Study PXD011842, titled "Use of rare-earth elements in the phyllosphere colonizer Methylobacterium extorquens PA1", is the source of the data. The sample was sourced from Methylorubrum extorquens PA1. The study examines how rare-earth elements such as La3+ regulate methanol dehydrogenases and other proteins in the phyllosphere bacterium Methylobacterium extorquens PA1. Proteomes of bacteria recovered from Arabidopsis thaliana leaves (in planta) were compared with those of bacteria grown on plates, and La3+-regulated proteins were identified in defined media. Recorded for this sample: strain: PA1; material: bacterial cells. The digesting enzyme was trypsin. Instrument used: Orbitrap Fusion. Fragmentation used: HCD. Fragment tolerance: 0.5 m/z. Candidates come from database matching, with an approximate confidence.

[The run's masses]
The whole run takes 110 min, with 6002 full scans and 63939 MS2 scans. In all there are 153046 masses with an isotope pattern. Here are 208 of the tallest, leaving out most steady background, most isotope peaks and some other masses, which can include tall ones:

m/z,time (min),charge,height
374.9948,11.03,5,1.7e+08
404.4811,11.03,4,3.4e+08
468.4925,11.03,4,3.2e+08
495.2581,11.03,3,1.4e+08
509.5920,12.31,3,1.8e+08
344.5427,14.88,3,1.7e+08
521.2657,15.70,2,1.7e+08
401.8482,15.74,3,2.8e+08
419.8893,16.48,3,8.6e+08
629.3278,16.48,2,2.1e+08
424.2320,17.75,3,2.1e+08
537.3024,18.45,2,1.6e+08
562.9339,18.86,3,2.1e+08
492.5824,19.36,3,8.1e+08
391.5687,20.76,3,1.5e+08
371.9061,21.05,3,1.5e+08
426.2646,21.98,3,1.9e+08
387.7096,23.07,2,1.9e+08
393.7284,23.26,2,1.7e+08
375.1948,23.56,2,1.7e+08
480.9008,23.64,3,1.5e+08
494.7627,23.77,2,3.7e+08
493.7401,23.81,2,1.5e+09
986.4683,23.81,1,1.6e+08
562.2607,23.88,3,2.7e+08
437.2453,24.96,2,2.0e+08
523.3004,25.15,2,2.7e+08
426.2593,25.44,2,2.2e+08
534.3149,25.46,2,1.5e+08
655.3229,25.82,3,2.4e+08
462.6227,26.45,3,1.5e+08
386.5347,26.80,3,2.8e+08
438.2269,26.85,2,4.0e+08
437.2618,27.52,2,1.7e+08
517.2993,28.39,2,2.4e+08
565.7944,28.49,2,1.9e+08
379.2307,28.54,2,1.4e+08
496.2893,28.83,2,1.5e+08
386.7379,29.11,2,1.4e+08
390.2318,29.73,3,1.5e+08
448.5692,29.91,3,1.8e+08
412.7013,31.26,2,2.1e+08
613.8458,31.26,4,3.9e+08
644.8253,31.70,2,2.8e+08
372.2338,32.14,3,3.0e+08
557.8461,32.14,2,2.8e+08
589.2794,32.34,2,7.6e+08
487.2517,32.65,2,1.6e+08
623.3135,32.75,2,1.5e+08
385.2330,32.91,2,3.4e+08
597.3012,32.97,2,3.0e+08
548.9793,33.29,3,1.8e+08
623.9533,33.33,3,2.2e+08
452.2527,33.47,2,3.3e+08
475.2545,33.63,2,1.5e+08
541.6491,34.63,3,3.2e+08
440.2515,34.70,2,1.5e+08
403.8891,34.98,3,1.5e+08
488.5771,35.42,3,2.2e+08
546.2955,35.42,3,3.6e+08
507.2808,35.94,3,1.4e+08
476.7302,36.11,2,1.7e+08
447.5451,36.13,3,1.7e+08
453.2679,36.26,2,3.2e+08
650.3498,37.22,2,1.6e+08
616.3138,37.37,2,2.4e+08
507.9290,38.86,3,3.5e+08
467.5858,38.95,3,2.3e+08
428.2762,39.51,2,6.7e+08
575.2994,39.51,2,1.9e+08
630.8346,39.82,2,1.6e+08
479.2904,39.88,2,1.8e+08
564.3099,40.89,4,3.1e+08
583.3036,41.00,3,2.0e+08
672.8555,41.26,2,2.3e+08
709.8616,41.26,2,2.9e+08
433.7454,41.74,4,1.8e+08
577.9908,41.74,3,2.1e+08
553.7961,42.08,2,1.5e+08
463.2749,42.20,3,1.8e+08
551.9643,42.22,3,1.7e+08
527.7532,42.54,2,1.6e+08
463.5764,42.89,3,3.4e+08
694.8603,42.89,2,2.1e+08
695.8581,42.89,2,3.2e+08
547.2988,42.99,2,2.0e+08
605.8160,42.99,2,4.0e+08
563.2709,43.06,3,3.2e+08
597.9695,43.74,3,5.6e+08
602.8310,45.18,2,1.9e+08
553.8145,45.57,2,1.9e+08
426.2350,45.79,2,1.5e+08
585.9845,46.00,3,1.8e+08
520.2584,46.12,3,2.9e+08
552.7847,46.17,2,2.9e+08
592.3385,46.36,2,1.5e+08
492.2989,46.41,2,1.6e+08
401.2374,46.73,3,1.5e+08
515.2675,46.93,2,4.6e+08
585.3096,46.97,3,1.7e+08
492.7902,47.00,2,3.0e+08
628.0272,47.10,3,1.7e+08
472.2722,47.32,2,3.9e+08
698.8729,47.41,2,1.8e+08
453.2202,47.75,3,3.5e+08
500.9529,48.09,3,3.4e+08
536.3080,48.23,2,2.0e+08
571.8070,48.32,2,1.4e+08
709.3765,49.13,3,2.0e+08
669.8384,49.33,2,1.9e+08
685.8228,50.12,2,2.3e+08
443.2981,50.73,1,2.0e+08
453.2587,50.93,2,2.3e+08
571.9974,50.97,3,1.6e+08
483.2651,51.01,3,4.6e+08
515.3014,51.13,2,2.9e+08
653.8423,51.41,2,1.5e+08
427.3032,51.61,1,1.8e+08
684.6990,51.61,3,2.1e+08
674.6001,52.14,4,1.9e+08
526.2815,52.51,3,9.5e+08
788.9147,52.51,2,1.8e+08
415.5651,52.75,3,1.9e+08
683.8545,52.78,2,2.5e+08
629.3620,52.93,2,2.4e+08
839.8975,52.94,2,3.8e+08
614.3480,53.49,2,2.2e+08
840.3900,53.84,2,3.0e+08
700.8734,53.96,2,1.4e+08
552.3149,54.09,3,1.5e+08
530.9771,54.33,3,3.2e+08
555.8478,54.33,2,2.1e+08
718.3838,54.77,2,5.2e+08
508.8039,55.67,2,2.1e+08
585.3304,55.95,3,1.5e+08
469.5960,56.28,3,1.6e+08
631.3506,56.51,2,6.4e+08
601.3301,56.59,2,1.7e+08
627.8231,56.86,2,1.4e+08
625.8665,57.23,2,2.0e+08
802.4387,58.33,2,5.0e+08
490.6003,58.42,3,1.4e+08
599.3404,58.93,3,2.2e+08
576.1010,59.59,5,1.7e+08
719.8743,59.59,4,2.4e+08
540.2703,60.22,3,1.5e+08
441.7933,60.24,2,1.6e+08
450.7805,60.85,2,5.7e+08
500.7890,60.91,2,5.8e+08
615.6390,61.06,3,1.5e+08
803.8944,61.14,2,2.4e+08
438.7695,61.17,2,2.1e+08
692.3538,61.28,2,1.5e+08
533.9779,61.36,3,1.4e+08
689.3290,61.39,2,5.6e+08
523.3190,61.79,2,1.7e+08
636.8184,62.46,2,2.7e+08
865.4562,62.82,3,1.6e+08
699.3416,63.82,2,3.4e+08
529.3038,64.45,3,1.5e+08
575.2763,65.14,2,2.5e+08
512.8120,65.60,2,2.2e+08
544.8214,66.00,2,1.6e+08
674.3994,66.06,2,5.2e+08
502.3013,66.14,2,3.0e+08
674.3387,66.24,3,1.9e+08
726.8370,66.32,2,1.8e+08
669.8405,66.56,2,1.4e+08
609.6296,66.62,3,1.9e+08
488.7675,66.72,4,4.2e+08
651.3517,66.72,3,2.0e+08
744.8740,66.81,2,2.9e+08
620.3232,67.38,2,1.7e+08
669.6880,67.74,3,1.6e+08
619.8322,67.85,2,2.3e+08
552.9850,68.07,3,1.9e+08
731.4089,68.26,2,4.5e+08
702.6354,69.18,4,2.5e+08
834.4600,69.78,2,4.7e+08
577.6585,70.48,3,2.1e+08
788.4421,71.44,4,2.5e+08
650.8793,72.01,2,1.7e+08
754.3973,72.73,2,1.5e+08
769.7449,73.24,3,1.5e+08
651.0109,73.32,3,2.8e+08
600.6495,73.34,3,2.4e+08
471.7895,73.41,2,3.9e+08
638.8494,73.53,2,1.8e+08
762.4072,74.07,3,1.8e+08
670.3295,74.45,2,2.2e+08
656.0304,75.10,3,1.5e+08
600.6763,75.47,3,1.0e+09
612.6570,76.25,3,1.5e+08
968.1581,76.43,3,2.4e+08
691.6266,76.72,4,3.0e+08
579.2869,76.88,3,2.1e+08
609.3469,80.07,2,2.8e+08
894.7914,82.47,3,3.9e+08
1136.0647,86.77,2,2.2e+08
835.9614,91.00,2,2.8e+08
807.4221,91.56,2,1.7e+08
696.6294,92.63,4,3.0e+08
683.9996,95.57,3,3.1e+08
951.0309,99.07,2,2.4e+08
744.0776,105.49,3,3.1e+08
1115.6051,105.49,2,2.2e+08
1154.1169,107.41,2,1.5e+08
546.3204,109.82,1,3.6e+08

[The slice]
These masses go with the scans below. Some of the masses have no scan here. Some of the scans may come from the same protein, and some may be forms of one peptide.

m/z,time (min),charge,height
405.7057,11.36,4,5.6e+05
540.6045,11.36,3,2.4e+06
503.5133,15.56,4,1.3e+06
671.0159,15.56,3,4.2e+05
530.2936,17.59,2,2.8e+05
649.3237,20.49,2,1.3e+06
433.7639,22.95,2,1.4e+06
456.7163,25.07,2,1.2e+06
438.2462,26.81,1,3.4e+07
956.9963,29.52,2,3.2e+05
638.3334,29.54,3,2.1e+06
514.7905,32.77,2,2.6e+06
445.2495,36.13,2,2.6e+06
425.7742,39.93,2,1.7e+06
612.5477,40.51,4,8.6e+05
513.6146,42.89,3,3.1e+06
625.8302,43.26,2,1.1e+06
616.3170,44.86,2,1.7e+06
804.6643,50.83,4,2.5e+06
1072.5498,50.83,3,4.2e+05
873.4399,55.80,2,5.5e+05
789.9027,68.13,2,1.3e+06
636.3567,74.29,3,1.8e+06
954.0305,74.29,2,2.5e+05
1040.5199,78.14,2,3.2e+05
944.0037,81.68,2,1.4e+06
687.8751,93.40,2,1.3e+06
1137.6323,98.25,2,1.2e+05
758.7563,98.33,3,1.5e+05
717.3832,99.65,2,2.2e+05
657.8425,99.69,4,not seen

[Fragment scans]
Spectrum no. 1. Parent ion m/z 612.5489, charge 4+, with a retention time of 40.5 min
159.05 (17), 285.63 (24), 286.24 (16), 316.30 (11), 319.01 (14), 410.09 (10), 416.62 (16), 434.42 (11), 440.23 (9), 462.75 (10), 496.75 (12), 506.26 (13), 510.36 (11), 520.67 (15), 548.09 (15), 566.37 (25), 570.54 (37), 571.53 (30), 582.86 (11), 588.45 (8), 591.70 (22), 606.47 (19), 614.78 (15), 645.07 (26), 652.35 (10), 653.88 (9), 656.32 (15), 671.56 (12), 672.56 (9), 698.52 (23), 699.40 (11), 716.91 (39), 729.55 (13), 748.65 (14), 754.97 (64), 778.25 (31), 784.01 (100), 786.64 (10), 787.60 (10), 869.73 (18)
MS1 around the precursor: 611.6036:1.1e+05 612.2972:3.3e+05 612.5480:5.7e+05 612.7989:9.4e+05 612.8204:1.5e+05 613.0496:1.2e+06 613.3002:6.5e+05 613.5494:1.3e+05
Peak annotations: no ion series assigned
Call: unknown

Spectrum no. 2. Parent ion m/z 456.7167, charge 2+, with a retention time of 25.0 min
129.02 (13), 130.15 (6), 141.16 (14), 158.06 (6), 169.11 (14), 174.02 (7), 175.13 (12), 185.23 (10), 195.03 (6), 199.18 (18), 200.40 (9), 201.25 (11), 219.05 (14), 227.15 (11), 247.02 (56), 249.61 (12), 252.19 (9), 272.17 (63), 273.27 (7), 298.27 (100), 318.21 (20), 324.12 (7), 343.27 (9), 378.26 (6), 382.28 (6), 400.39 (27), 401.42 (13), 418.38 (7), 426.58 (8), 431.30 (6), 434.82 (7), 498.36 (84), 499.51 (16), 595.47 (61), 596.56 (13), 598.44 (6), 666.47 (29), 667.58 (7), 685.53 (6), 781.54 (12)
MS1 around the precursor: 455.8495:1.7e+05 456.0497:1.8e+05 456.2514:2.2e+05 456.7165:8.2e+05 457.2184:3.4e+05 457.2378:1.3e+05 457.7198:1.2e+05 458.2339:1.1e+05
Peak annotations:
| m/z | ion |
|---|---|
| 158.06 | y1-NH3 |
| 175.13 | y1 |
| 219.05 | a2 |
| 247.02 | b2 |
| 272.17 | y2 |
| 298.27 | y5(2+) |
| 318.21 | b3 |
| 382.28 | y7-H2O(2+) |
| 498.36 | y4 |
| 499.51 | y4 iso1 |
| 595.47 | y5 |
| 596.56 | y5 iso1 |
| 666.47 | y6 |
| 667.58 | y6 iso1 |
| 781.54 | y7 |
Call: MDAPPEPR, 99%

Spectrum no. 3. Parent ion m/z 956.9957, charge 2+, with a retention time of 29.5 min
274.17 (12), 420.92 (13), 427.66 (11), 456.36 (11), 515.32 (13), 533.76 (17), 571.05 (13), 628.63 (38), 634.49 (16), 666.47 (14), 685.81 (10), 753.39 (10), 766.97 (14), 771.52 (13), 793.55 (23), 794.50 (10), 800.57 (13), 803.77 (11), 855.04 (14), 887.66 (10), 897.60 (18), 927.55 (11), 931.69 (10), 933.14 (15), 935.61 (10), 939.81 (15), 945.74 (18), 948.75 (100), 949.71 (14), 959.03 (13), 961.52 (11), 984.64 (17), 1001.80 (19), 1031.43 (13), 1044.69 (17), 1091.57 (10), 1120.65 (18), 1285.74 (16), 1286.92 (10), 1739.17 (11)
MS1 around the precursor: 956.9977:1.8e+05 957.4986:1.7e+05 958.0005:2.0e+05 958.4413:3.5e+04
Peak annotations:
| m/z | ion |
|---|---|
| 628.63 | y6 |
| 897.60 | b9 |
| 984.64 | b10 |
| 1285.74 | b13 |
| 1286.92 | b13 iso1 |
| 1739.17 | b18 |
Call: RAAQAAQAESATEAPLTAR, 90%

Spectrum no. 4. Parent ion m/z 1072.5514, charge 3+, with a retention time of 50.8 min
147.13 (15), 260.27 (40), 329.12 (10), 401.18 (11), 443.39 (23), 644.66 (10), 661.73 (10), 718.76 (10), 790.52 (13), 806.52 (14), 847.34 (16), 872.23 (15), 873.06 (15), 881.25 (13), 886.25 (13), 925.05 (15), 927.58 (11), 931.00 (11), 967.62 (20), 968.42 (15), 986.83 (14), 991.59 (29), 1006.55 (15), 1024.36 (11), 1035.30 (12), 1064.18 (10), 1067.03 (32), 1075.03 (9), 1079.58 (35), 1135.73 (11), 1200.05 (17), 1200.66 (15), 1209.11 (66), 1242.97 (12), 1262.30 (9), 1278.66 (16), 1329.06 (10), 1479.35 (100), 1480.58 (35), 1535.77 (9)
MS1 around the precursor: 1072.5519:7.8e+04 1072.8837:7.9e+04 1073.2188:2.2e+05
Peak annotations:
| m/z | ion |
|---|---|
| 147.13 | y1 |
| 260.27 | y2 |
| 806.52 | y27(3+) |
| 847.34 | b17(2+) |
| 931.00 | b19(2+) |
| 967.62 | y31(3+) |
| 1035.30 | y33(3+) |
| 1079.58 | b22(2+) |
| 1209.11 | y27(2+) |
| 1242.97 | b26(2+) |
| 1329.06 | b28(2+) |
Call: LSDELLEPGAGRPGSGRPAAPEASPAATGGADIK, 90%

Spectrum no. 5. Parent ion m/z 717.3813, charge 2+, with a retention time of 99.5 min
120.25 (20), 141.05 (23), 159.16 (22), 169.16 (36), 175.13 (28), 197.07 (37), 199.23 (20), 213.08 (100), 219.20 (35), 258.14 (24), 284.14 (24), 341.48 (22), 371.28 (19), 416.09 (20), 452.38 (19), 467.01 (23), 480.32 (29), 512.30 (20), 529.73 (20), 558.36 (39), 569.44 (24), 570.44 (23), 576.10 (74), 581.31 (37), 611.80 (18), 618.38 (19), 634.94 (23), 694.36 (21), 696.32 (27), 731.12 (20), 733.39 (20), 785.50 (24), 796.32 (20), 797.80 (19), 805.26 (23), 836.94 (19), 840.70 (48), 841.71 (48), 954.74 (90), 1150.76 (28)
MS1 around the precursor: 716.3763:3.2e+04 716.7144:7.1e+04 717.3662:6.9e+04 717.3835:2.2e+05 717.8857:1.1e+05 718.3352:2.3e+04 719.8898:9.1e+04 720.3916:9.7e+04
Peak annotations:
| m/z | ion |
|---|---|
| 120.25 | immonium F |
| 141.05 | a2 |
| 159.16 | immonium W |
| 169.16 | b2 |
| 175.13 | y1 |
| 284.14 | b3 |
| 452.38 | a5 |
| 480.32 | b5 |
| 576.10 | y9(2+) |
| 581.31 | y4 |
| 694.36 | y5 |
| 841.71 | y6 |
| 954.74 | y7 |
| 1150.76 | y9 |
Call: APDPVLFLGYWR, 98%

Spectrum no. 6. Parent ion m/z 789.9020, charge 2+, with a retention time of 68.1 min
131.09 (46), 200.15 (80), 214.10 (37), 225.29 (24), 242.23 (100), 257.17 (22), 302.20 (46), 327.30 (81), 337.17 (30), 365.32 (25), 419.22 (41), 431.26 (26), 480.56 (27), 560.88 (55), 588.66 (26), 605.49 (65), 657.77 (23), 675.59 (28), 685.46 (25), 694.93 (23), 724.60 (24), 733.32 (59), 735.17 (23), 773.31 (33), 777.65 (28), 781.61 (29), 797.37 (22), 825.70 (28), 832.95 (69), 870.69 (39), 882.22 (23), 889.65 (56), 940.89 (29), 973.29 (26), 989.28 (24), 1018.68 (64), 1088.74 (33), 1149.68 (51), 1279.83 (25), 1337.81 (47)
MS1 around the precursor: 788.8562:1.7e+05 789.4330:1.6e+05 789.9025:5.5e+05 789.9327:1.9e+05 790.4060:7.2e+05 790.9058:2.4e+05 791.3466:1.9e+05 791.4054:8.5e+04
Peak annotations:
| m/z | ion |
|---|---|
| 225.29 | b2-NH3 |
| 242.23 | b2 |
| 419.22 | y3 |
| 605.49 | y5 |
| 724.60 | y13-H2O(2+) |
| 733.32 | y6 or y13(2+) |
| 889.65 | y8 |
| 1018.68 | y9 |
| 1149.68 | y10 |
| 1337.81 | y12 |
Call: LQSTMEGVQSVLMR, 99%

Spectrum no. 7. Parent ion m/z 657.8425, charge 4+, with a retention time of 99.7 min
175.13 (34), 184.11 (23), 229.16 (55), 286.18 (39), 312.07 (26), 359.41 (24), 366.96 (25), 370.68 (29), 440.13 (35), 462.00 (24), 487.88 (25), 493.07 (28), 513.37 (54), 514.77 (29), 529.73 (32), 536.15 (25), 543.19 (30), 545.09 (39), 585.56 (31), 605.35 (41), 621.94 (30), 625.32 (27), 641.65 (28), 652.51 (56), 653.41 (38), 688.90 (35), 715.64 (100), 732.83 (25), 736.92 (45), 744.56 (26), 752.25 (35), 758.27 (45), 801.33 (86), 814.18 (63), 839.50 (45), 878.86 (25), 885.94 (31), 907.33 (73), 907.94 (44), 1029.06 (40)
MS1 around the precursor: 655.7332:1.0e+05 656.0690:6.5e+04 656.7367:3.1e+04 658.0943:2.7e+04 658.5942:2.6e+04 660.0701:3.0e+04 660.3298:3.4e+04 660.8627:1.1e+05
Peak annotations:
| m/z | ion |
|---|---|
| 175.13 | y1 |
| 229.16 | b2 |
| 286.18 | b3 |
| 359.41 | y6(2+) or b8(2+) |
| 543.19 | y14(3+) |
| 605.35 | y16(3+) |
| 758.27 | y21(3+) |
| 814.18 | y14(2+) or b16(2+) |
| 839.50 | y24(3+) |
| 878.86 | y15(2+) or b17(2+) |
| 907.33 | y16(2+) or b18(2+) |
Call: LDGAESGSVGELIERLEGVAEKVDR, 99%

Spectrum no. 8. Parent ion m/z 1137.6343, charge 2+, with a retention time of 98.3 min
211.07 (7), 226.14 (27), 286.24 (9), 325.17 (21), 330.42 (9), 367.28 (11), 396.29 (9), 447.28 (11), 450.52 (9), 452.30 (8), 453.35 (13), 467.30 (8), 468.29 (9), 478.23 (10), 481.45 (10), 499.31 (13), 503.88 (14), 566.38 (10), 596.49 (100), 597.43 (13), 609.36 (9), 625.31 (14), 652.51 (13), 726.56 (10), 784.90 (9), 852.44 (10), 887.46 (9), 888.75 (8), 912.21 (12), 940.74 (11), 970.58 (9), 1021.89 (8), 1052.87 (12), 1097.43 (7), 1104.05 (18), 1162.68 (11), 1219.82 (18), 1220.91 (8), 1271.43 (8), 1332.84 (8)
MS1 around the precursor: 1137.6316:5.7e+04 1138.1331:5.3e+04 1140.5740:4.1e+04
Peak annotations:
| m/z | ion |
|---|---|
| 396.29 | b4 |
| 467.30 | a5 |
| 478.23 | b5-NH3 |
| 481.45 | y5-H2O |
| 499.31 | y5 |
| 566.38 | b6 |
| 596.49 | y6 |
| 597.43 | y6 iso1 |
| 726.56 | a8 |
| 1052.87 | y22(2+) |
| 1162.68 | y12 |
| 1219.82 | y13 |
| 1220.91 | y13 iso1 |
| 1332.84 | y14 |
Call: GLPQVAGMSTLGPDLAGLPPALAK, 90%

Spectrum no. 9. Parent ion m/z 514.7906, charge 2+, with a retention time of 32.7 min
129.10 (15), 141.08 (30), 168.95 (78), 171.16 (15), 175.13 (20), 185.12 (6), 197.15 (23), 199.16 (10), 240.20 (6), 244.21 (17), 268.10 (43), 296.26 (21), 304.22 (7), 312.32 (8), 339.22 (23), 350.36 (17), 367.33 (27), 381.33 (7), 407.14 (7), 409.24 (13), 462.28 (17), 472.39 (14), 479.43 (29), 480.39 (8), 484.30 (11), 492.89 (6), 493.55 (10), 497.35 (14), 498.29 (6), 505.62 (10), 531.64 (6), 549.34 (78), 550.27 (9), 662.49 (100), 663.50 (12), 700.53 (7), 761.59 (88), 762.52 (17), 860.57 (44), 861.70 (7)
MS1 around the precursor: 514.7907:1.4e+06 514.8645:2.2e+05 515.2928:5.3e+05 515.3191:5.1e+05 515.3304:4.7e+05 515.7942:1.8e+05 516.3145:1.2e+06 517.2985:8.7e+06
Peak annotations:
| m/z | ion |
|---|---|
| 141.08 | a2 |
| 168.95 | b2 |
| 175.13 | y1 |
| 240.20 | a3 |
| 268.10 | b3 |
| 304.22 | y2 |
| 339.22 | a4 |
| 367.33 | b4 |
| 381.33 | y7(2+) |
| 462.28 | y4 |
| 479.43 | y9(2+) |
| 505.62 | parent-H2O(2+) |
| 549.34 | y5 |
| 550.27 | y5 iso1 |
| 662.49 | y6 |
| 663.50 | y6 iso1 |
| 761.59 | y7 |
| 762.52 | y7 iso1 |
| 860.57 | y8 |
| 861.70 | y8 iso1 |
Call: APVVLSSAER, 99%

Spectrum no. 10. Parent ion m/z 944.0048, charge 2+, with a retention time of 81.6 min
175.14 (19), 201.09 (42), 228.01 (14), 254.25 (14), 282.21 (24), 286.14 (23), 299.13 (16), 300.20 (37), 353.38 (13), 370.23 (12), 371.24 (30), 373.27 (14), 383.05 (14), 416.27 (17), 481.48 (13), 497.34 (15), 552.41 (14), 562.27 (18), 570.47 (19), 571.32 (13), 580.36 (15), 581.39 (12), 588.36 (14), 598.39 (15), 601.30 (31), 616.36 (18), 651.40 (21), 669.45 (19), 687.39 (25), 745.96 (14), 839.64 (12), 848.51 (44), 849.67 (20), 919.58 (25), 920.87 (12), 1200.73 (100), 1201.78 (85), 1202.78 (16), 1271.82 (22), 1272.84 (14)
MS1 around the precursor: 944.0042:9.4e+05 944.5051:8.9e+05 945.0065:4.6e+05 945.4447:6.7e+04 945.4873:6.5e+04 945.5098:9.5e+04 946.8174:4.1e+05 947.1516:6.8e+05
Peak annotations:
| m/z | ion |
|---|---|
| 175.14 | y1 |
| 201.09 | b2 |
| 282.21 | b3-H2O |
| 300.20 | b3 |
| 371.24 | b4 |
| 497.34 | b6-H2O |
| 552.41 | y11(2+) |
| 588.36 | a7 |
| 598.39 | b7-H2O |
| 601.30 | y12(2+) |
| 616.36 | b7 |
| 669.45 | b8-H2O |
| 687.39 | b8 |
| 848.51 | y8 |
| 849.67 | y8 iso1 |
| 919.58 | y9 |
| 1200.73 | y12 |
| 1201.78 | y12 iso1 |
| 1271.82 | y13 |
| 1272.84 | y13 iso1 |
Call: EAVAGSTAPLAAGGGFELLR, 90%

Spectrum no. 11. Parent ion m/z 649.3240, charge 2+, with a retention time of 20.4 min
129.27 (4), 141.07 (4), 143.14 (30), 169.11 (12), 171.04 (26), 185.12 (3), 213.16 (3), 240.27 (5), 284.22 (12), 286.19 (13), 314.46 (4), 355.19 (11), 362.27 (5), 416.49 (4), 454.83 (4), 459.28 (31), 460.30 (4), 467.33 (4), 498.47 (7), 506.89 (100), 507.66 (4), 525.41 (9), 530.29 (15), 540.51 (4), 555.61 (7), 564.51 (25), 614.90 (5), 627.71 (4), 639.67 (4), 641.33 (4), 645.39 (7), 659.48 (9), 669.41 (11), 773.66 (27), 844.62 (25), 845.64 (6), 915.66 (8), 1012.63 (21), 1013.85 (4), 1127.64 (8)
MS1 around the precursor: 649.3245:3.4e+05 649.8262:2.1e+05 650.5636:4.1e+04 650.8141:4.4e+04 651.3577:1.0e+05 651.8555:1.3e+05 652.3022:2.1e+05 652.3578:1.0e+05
Peak annotations:
| m/z | ion |
|---|---|
| 129.27 | y1-H2O |
| 143.14 | a2 |
| 171.04 | b2 |
| 286.19 | b3 |
| 355.19 | a4 |
| 362.27 | y3 |
| 459.28 | y4 |
| 460.30 | y4 iso1 |
| 506.89 | y10(2+) |
| 525.41 | b6 |
| 530.29 | y5 |
| 564.51 | y11(2+) |
| 659.48 | y6 |
| 773.66 | y7 |
| 844.62 | y8 |
| 845.64 | y8 iso1 |
| 915.66 | y9 |
| 1012.63 | y10 |
| 1127.64 | y11 |
Call: AVDPAANEAPSQK, 99%

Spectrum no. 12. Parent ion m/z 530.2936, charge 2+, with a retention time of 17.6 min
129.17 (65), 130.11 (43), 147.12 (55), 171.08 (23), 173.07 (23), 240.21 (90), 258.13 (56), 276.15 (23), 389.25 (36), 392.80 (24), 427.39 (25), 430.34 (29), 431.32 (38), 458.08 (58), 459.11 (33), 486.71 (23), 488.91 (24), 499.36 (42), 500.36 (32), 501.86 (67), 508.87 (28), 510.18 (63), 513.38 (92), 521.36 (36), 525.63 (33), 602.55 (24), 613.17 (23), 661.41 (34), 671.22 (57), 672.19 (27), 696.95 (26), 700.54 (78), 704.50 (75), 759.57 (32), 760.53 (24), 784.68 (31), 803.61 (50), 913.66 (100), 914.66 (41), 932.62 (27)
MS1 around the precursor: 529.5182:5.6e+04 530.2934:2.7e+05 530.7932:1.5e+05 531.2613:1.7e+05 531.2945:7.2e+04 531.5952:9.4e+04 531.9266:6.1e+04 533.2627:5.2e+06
Peak annotations:
| m/z | ion |
|---|---|
| 129.17 | y1-H2O |
| 147.12 | y1 |
| 276.15 | y2 |
| 389.25 | y3 |
| 392.80 | b8(2+) |
| 501.86 | y9(2+) |
| 521.36 | parent-H2O(2+) |
| 671.22 | b7 |
| 672.19 | b7 iso1 |
| 759.57 | y6 |
| 784.68 | b8 |
| 913.66 | b9 |
| 914.66 | b9 iso1 |
Call: GSGVVRDIEK, 98%

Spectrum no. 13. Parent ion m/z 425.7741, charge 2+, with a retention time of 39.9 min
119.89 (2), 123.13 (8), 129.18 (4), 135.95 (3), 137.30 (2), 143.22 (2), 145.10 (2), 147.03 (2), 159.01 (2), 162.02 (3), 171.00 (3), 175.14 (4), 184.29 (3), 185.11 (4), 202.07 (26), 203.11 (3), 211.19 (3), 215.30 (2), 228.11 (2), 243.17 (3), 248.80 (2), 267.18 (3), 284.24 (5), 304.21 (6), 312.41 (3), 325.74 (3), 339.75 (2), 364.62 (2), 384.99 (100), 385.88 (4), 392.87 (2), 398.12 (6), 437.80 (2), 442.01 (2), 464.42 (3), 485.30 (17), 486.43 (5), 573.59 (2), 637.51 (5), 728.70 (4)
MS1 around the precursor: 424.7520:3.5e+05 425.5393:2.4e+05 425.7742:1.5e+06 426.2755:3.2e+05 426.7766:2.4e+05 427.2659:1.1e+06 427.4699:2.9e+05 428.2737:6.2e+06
Peak annotations: no ion series assigned
Call: unknown

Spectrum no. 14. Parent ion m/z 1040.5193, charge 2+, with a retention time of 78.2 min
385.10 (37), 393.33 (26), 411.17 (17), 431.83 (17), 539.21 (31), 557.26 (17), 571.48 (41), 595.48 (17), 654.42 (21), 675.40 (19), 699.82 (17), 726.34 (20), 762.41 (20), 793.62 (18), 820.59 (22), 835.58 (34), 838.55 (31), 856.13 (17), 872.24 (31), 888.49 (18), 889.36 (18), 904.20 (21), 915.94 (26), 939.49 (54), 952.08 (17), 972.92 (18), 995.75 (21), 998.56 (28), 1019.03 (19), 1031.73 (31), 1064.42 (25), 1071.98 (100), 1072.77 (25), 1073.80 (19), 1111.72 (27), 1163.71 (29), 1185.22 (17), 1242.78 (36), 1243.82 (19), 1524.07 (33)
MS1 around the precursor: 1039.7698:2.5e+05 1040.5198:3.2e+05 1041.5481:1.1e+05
Peak annotations:
| m/z | ion |
|---|---|
| 557.26 | b6 |
| 654.42 | b7 |
| 835.58 | y9 |
| 838.55 | b9 |
| 998.56 | y10 |
| 1031.73 | parent-H2O(2+) |
| 1111.72 | y11 |
| 1242.78 | y12 |
| 1243.82 | y12 iso1 |
| 1524.07 | y15 |
Call: ATGPDDPALMIYTSGTTGLAK, 90%

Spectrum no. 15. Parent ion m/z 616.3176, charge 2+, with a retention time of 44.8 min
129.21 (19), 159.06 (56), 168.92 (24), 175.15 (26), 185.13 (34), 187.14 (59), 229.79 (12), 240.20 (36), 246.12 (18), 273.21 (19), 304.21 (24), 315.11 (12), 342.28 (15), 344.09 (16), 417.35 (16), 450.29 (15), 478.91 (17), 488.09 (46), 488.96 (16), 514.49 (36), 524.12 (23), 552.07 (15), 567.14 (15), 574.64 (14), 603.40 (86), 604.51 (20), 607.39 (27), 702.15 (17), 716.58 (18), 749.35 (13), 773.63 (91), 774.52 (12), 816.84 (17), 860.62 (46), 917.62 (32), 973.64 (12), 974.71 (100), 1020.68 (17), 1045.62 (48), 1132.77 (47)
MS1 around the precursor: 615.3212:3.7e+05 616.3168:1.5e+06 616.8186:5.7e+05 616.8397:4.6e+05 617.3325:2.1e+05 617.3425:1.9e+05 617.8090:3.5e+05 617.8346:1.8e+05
Peak annotations:
| m/z | ion |
|---|---|
| 159.06 | a2 |
| 175.15 | y1 |
| 187.14 | b2 |
| 240.20 | b3-H2O |
| 304.21 | y2 |
| 315.11 | b4 |
| 417.35 | y3 |
| 478.91 | y10-H2O(2+) |
| 488.09 | y10(2+) |
| 567.14 | y12(2+) |
| 603.40 | y5 |
| 604.51 | y5 iso1 |
| 607.39 | parent-H2O(2+) |
| 716.58 | y6 |
| 773.63 | y7 |
| 774.52 | y7 iso1 |
| 860.62 | y8 |
| 917.62 | y9 |
| 974.71 | y10 |
| 1045.62 | y11 |
| 1132.77 | y12 |
Call: VSAGGSGLDALER, 99%

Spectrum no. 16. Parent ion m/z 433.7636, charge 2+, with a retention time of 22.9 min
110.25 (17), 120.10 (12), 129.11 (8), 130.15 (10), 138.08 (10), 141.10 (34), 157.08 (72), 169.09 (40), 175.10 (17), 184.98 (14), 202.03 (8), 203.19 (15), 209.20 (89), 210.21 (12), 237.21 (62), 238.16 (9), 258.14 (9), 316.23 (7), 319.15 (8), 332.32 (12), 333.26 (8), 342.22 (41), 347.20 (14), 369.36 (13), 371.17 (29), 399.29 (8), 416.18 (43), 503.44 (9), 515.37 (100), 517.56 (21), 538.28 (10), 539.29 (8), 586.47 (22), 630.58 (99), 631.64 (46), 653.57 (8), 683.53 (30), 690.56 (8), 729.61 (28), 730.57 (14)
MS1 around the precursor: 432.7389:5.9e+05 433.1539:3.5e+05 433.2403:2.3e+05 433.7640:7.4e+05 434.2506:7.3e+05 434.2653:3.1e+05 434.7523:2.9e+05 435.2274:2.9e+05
Peak annotations:
| m/z | ion |
|---|---|
| 157.08 | y1-H2O |
| 175.10 | y1 |
| 209.20 | a2 |
| 237.21 | b2 |
| 332.32 | b3-H2O |
| 517.56 | y5 |
| 630.58 | y6 |
| 631.64 | y6 iso1 |
| 729.61 | y7 |
| 730.57 | y7 iso1 |
Call: HVLALASR, 99%

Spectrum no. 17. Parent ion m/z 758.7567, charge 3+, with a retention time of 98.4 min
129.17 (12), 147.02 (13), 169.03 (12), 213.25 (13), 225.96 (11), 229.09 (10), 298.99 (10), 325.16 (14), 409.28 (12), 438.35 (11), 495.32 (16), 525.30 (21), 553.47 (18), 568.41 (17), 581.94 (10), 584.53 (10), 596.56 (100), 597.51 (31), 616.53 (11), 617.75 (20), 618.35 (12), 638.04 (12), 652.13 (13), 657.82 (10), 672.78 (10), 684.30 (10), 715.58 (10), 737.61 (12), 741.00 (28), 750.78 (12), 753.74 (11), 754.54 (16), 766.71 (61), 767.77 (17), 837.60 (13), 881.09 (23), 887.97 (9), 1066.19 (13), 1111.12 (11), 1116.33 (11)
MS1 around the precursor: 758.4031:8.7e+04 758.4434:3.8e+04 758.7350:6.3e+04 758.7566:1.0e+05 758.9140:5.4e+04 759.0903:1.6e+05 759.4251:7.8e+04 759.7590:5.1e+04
Peak annotations:
| m/z | ion |
|---|---|
| 129.17 | y1-H2O |
| 147.02 | y1 |
| 298.99 | y6(2+) |
| 495.32 | b5 |
| 581.94 | y12(2+) |
| 596.56 | y6 |
| 597.51 | y6 iso1 |
| 754.54 | b8 |
| 766.71 | y8 |
| 767.77 | y8 iso1 |
| 837.60 | y9 |
Call: GLPQVAGMSTLGPDLAGLPPALAK, 90%

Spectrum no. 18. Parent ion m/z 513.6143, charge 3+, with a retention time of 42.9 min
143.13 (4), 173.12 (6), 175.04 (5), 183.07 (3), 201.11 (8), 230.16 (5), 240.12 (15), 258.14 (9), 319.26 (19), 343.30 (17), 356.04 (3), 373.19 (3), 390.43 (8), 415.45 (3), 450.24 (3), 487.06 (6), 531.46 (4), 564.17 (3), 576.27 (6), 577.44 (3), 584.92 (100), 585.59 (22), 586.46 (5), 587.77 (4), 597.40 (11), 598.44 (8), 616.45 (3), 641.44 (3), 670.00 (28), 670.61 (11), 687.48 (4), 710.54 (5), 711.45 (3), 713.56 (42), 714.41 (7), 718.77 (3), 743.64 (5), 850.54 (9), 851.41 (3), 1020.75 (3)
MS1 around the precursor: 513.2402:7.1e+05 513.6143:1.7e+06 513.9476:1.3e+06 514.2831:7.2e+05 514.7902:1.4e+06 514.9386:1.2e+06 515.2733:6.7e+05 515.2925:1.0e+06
Peak annotations: no ion series assigned
Call: no confident match

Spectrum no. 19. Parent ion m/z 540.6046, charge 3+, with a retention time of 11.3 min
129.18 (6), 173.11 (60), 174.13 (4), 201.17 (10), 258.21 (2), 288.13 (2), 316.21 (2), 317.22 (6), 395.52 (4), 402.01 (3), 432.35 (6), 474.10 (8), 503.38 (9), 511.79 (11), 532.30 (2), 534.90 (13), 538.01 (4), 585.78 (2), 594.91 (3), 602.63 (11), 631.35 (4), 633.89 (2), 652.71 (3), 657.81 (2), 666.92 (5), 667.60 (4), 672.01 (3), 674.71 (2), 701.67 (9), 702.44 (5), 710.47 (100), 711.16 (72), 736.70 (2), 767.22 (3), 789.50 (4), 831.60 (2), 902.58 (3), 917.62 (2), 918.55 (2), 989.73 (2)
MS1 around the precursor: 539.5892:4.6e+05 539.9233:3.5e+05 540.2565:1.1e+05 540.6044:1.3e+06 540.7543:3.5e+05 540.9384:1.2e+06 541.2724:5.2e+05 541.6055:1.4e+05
Peak annotations:
| m/z | ion |
|---|---|
| 173.11 | a2 |
| 201.17 | b2 |
| 288.13 | b3 |
| 317.22 | y3 |
| 395.52 | y8(2+) |
| 432.35 | y4 |
| 503.38 | y5 |
| 511.79 | y14(3+) |
| 534.90 | parent-H2O(3+) |
| 538.01 | y10(2+) |
| 594.91 | b11(2+) |
| 602.63 | y11(2+) |
| 631.35 | y6 |
| 666.92 | y12(2+) |
| 701.67 | y13-H2O(2+) |
| 710.47 | y13(2+) |
| 767.22 | y14(2+) |
| 789.50 | y8 |
| 831.60 | b7 |
| 902.58 | b8 |
Call: SISEEREASKADAAR, 99%

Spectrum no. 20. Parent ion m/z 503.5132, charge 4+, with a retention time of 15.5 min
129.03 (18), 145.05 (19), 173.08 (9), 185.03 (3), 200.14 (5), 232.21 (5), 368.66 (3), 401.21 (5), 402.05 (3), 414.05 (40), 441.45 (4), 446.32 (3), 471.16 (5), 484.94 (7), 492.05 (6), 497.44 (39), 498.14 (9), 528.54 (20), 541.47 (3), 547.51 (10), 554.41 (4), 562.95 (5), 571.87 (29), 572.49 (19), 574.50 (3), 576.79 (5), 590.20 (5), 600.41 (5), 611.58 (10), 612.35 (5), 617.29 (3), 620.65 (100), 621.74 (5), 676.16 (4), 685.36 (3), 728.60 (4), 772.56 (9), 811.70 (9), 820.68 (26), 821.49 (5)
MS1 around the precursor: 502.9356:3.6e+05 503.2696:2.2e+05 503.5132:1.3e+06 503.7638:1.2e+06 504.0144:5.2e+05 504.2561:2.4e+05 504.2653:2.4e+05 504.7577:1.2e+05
Peak annotations:
| m/z | ion |
|---|---|
| 145.05 | a2 or y2(2+) |
| 173.08 | b2 |
| 414.05 | y11(3+) |
| 484.94 | y8(2+) |
| 528.54 | y9(2+) |
| 547.51 | y15(3+) |
| 571.87 | y10(2+) |
| 611.58 | y11-H2O(2+) |
| 620.65 | y11(2+) |
| 728.60 | y13(2+) |
| 820.68 | y15(2+) |
Call: TAAKPSSEPSSQNLARPNR, 99%

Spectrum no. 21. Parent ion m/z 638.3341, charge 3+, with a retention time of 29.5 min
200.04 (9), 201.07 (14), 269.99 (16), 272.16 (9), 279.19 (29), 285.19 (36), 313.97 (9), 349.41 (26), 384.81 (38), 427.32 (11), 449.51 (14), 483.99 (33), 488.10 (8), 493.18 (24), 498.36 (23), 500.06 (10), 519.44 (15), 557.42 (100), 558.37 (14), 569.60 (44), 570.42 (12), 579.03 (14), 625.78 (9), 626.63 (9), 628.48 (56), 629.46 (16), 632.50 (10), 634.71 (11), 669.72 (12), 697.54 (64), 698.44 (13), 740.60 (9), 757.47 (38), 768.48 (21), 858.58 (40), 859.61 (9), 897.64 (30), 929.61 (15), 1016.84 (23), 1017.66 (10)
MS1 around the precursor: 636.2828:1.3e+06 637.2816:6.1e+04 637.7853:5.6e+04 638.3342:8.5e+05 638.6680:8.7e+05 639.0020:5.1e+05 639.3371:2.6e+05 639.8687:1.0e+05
Peak annotations:
| m/z | ion |
|---|---|
| 285.19 | b6(2+) |
| 349.41 | b7(2+) |
| 384.81 | b8(2+) |
| 427.32 | b4 |
| 449.51 | b9(2+) |
| 483.99 | b10-H2O(2+) |
| 493.18 | b10(2+) |
| 498.36 | b5 |
| 500.06 | y10-H2O(2+) |
| 519.44 | b11-H2O(2+) |
| 557.42 | y5 |
| 558.37 | y5 iso1 |
| 579.03 | b12(2+) |
| 628.48 | y6 |
| 629.46 | y6 iso1 |
| 632.50 | parent-H2O(3+) |
| 697.54 | b7 |
| 698.44 | b7 iso1 |
| 757.47 | y7 |
| 768.48 | b8 |
| 858.58 | y8 |
| 859.61 | y8 iso1 |
| 897.64 | b9 |
| 929.61 | y9 |
Call: RAAQAAQAESATEAPLTAR, 99%

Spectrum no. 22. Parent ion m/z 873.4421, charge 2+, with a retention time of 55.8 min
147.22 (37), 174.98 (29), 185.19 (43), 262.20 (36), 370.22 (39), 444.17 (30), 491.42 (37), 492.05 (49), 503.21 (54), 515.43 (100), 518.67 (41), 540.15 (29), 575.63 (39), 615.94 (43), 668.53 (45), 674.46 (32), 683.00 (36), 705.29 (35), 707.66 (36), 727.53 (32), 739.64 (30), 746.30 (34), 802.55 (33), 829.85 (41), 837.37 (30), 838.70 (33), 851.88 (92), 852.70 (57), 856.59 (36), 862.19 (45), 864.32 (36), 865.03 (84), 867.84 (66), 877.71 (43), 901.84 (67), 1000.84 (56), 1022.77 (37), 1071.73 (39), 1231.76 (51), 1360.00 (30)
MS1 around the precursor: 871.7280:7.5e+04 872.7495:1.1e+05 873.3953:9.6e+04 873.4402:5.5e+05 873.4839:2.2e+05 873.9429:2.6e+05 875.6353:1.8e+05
Peak annotations:
| m/z | ion |
|---|---|
| 147.22 | y1 |
| 185.19 | b2 |
| 444.17 | b5 |
| 515.43 | y5 or b6 |
| 746.30 | b8 |
| 802.55 | y8 |
| 864.32 | parent-H2O(2+) |
| 901.84 | y9 |
| 1000.84 | y10 |
| 1071.73 | y11 |
| 1231.76 | y12 |
| 1360.00 | y14 |
Call: LADSGAC[+57.0215]AVVTDAPGLTK, 99%

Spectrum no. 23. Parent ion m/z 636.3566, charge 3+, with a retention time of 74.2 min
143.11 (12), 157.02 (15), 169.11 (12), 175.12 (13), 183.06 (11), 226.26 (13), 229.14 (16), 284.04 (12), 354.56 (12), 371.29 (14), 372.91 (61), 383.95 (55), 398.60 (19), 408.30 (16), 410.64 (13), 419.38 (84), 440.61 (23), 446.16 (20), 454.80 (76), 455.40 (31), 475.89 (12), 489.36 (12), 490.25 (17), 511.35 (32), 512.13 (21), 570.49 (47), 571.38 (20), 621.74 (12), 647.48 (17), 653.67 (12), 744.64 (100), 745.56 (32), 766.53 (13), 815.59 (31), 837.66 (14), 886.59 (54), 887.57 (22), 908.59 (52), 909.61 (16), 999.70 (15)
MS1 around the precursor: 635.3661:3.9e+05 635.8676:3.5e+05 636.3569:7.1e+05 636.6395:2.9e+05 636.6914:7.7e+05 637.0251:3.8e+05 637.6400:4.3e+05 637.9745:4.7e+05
Peak annotations:
| m/z | ion |
|---|---|
| 175.12 | y1 |
| 372.91 | y6(2+) |
| 383.95 | b7(2+) |
| 408.30 | y7(2+) |
| 419.38 | y3 |
| 454.80 | b9(2+) |
| 511.35 | b10(2+) |
| 647.48 | y5 |
| 744.64 | y6 |
| 745.56 | y6 iso1 |
| 766.53 | b7 |
| 815.59 | y7 |
| 837.66 | b8 |
| 886.59 | y8 |
| 887.57 | y8 iso1 |
| 908.59 | b9 |
| 909.61 | b9 iso1 |
| 999.70 | y9 |
Call: ARAPQELAAIAAPVELMR, 99%

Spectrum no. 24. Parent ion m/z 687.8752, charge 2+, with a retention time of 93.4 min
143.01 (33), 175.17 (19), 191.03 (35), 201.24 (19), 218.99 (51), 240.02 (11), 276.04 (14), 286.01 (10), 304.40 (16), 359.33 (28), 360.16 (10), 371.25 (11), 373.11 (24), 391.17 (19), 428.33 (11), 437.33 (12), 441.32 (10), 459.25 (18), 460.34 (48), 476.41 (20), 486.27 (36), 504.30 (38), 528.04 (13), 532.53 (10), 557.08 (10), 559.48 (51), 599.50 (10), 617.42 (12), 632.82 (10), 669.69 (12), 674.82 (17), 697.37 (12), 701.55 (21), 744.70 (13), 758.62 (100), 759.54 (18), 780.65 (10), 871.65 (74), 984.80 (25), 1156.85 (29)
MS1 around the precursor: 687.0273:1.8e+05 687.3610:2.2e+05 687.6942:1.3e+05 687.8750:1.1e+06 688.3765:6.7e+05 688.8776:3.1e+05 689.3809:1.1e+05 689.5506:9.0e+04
Peak annotations:
| m/z | ion |
|---|---|
| 175.17 | y1 |
| 191.03 | a2 |
| 201.24 | b2-H2O |
| 218.99 | b2 |
| 276.04 | b3 |
| 359.33 | y3 |
| 360.16 | y3 iso1 |
| 373.11 | b4-H2O |
| 391.17 | b4 |
| 460.34 | y4 |
| 486.27 | b5-H2O |
| 504.30 | b5 |
| 559.48 | y5 |
| 617.42 | b6 |
| 758.62 | y7 |
| 759.54 | y7 iso1 |
| 871.65 | y8 |
| 984.80 | y9 |
| 1156.85 | y11 |
Call: SMGDLLAQVTALR, 99%

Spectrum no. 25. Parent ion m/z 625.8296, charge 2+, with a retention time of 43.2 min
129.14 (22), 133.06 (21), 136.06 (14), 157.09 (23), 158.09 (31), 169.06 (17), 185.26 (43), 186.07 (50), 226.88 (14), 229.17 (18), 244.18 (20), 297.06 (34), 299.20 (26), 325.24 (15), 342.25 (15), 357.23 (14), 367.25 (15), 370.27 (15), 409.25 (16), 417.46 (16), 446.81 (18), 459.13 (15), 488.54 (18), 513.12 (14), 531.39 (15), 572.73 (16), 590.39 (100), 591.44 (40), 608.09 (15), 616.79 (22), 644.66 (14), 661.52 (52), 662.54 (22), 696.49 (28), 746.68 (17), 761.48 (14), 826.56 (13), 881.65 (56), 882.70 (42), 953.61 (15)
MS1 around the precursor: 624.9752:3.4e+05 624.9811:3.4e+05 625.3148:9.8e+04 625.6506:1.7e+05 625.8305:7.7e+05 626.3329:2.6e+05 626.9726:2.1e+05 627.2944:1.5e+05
Peak annotations:
| m/z | ion |
|---|---|
| 129.14 | y1-H2O |
| 136.06 | immonium Y |
| 157.09 | a2 |
| 185.26 | b2 |
| 299.20 | b3 |
| 342.25 | a4 |
| 370.27 | b4 |
| 409.25 | b5-H2O |
| 590.39 | y5 or b6 |
| 616.79 | parent-H2O(2+) |
| 661.52 | y6 |
| 662.54 | y6 iso1 |
| 881.65 | y8 |
Call: LANAGYAPAQFK, 90%

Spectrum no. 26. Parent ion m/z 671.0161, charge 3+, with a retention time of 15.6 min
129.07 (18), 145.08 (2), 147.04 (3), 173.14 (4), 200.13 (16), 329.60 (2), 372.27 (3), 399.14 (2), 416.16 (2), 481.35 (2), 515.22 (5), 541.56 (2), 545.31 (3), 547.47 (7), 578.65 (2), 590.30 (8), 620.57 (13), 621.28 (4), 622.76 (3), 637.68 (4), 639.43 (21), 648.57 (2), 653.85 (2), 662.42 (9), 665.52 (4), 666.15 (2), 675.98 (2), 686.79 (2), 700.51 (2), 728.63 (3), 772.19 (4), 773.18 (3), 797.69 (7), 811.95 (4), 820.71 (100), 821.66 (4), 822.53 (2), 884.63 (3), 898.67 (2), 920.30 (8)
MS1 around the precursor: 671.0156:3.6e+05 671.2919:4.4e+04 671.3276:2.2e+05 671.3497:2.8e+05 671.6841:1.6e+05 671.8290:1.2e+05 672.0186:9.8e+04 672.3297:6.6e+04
Same neutral mass as scan 20, at another charge and at about the same time. Recurring here: that scan's b2, y11(2+), y13(2+), y15(2+) and y15(3+).
Peak annotations:
| m/z | ion |
|---|---|
| 173.14 | b2 |
| 372.27 | b4 |
| 547.47 | y15(3+) |
| 620.57 | y11(2+) |
| 728.63 | y13(2+) |
| 820.71 | y15(2+) |
| 884.63 | y16(2+) |
| 920.30 | y17(2+) |
Call: TAAKPSSEPSSQNLARPNR, 90%

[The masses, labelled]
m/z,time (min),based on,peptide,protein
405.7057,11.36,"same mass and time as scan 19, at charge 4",SISEEREASKADAAR,Sel1 domain protein repeat-containing protein (B7KVI2)
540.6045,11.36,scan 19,SISEEREASKADAAR,Sel1 domain protein repeat-containing protein (B7KVI2)
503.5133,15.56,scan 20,TAAKPSSEPSSQNLARPNR,a variant or close relative of Sel1 domain protein repeat-containing protein (B7KVI2)
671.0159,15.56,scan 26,TAAKPSSEPSSQNLARPNR,a variant or close relative of Sel1 domain protein repeat-containing protein (B7KVI2)
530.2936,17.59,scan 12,GSGVVRDIEK,Sel1 domain protein repeat-containing protein (B7KVI2)
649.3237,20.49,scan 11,AVDPAANEAPSQK,Sel1 domain protein repeat-containing protein (B7KVI2)
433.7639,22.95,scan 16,HVLALASR,Sel1 domain protein repeat-containing protein (B7KVI2)
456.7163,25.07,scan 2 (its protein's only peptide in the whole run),MDAPPEPR,atoE (rests on one peptide)
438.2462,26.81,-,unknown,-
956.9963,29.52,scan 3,RAAQAAQAESATEAPLTAR,Sel1 domain protein repeat-containing protein (B7KVI2)
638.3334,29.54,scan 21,RAAQAAQAESATEAPLTAR,Sel1 domain protein repeat-containing protein (B7KVI2)
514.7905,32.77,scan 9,APVVLSSAER,Sel1 domain protein repeat-containing protein (B7KVI2)
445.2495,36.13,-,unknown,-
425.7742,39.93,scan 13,unknown,-
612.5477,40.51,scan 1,unknown,-
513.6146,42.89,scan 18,unknown,-
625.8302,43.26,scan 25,LANAGYAPAQFK,Sel1 domain protein repeat-containing protein (B7KVI2)
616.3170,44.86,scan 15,VSAGGSGLDALER,Sel1 domain protein repeat-containing protein (B7KVI2)
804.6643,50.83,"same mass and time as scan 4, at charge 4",LSDELLEPGAGRPGSGRPAAPEASPAATGGADIK,Sel1 domain protein repeat-containing protein (B7KVI2)
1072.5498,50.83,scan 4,LSDELLEPGAGRPGSGRPAAPEASPAATGGADIK,Sel1 domain protein repeat-containing protein (B7KVI2)
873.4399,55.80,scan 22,LADSGAC[+57.0215]AVVTDAPGLTK,AMP-dependent synthetase and ligase (B7KSJ5)
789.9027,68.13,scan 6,LQSTMEGVQSVLMR,Sel1 domain protein repeat-containing protein (B7KVI2)
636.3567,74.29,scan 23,ARAPQELAAIAAPVELMR,Sel1 domain protein repeat-containing protein (B7KVI2)
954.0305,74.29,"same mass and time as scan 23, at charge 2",ARAPQELAAIAAPVELMR,Sel1 domain protein repeat-containing protein (B7KVI2)
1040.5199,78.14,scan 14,ATGPDDPALMIYTSGTTGLAK,AMP-dependent synthetase and ligase (B7KSJ5)
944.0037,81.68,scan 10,EAVAGSTAPLAAGGGFELLR,Sel1 domain protein repeat-containing protein (B7KVI2)
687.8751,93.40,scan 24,SMGDLLAQVTALR,Sel1 domain protein repeat-containing protein (B7KVI2)
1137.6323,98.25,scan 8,GLPQVAGMSTLGPDLAGLPPALAK,Sel1 domain protein repeat-containing protein (B7KVI2)
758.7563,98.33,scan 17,GLPQVAGMSTLGPDLAGLPPALAK,Sel1 domain protein repeat-containing protein (B7KVI2)
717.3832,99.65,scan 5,APDPVLFLGYWR,AMP-dependent synthetase and ligase (B7KSJ5)
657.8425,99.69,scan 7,LDGAESGSVGELIERLEGVAEKVDR,Sel1 domain protein repeat-containing protein (B7KVI2)

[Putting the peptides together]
- Scans 3, 4, 6, 7, 8, 9, 10, 11, 12, 15, 16, 17, 19, 20, 21, 23, 24, 25 and 26: 16 peptides of Sel1 domain protein repeat-containing protein (Mchl_3570, B7KVI2, Methylorubrum extorquens) or of its close relatives.
- Scans 5, 14 and 22: 3 peptides of AMP-dependent synthetase and ligase (Mchl_4898, B7KSJ5, Methylorubrum extorquens). These scans cover residues 144-161, 203-223 and 413-424 of its 562 residues.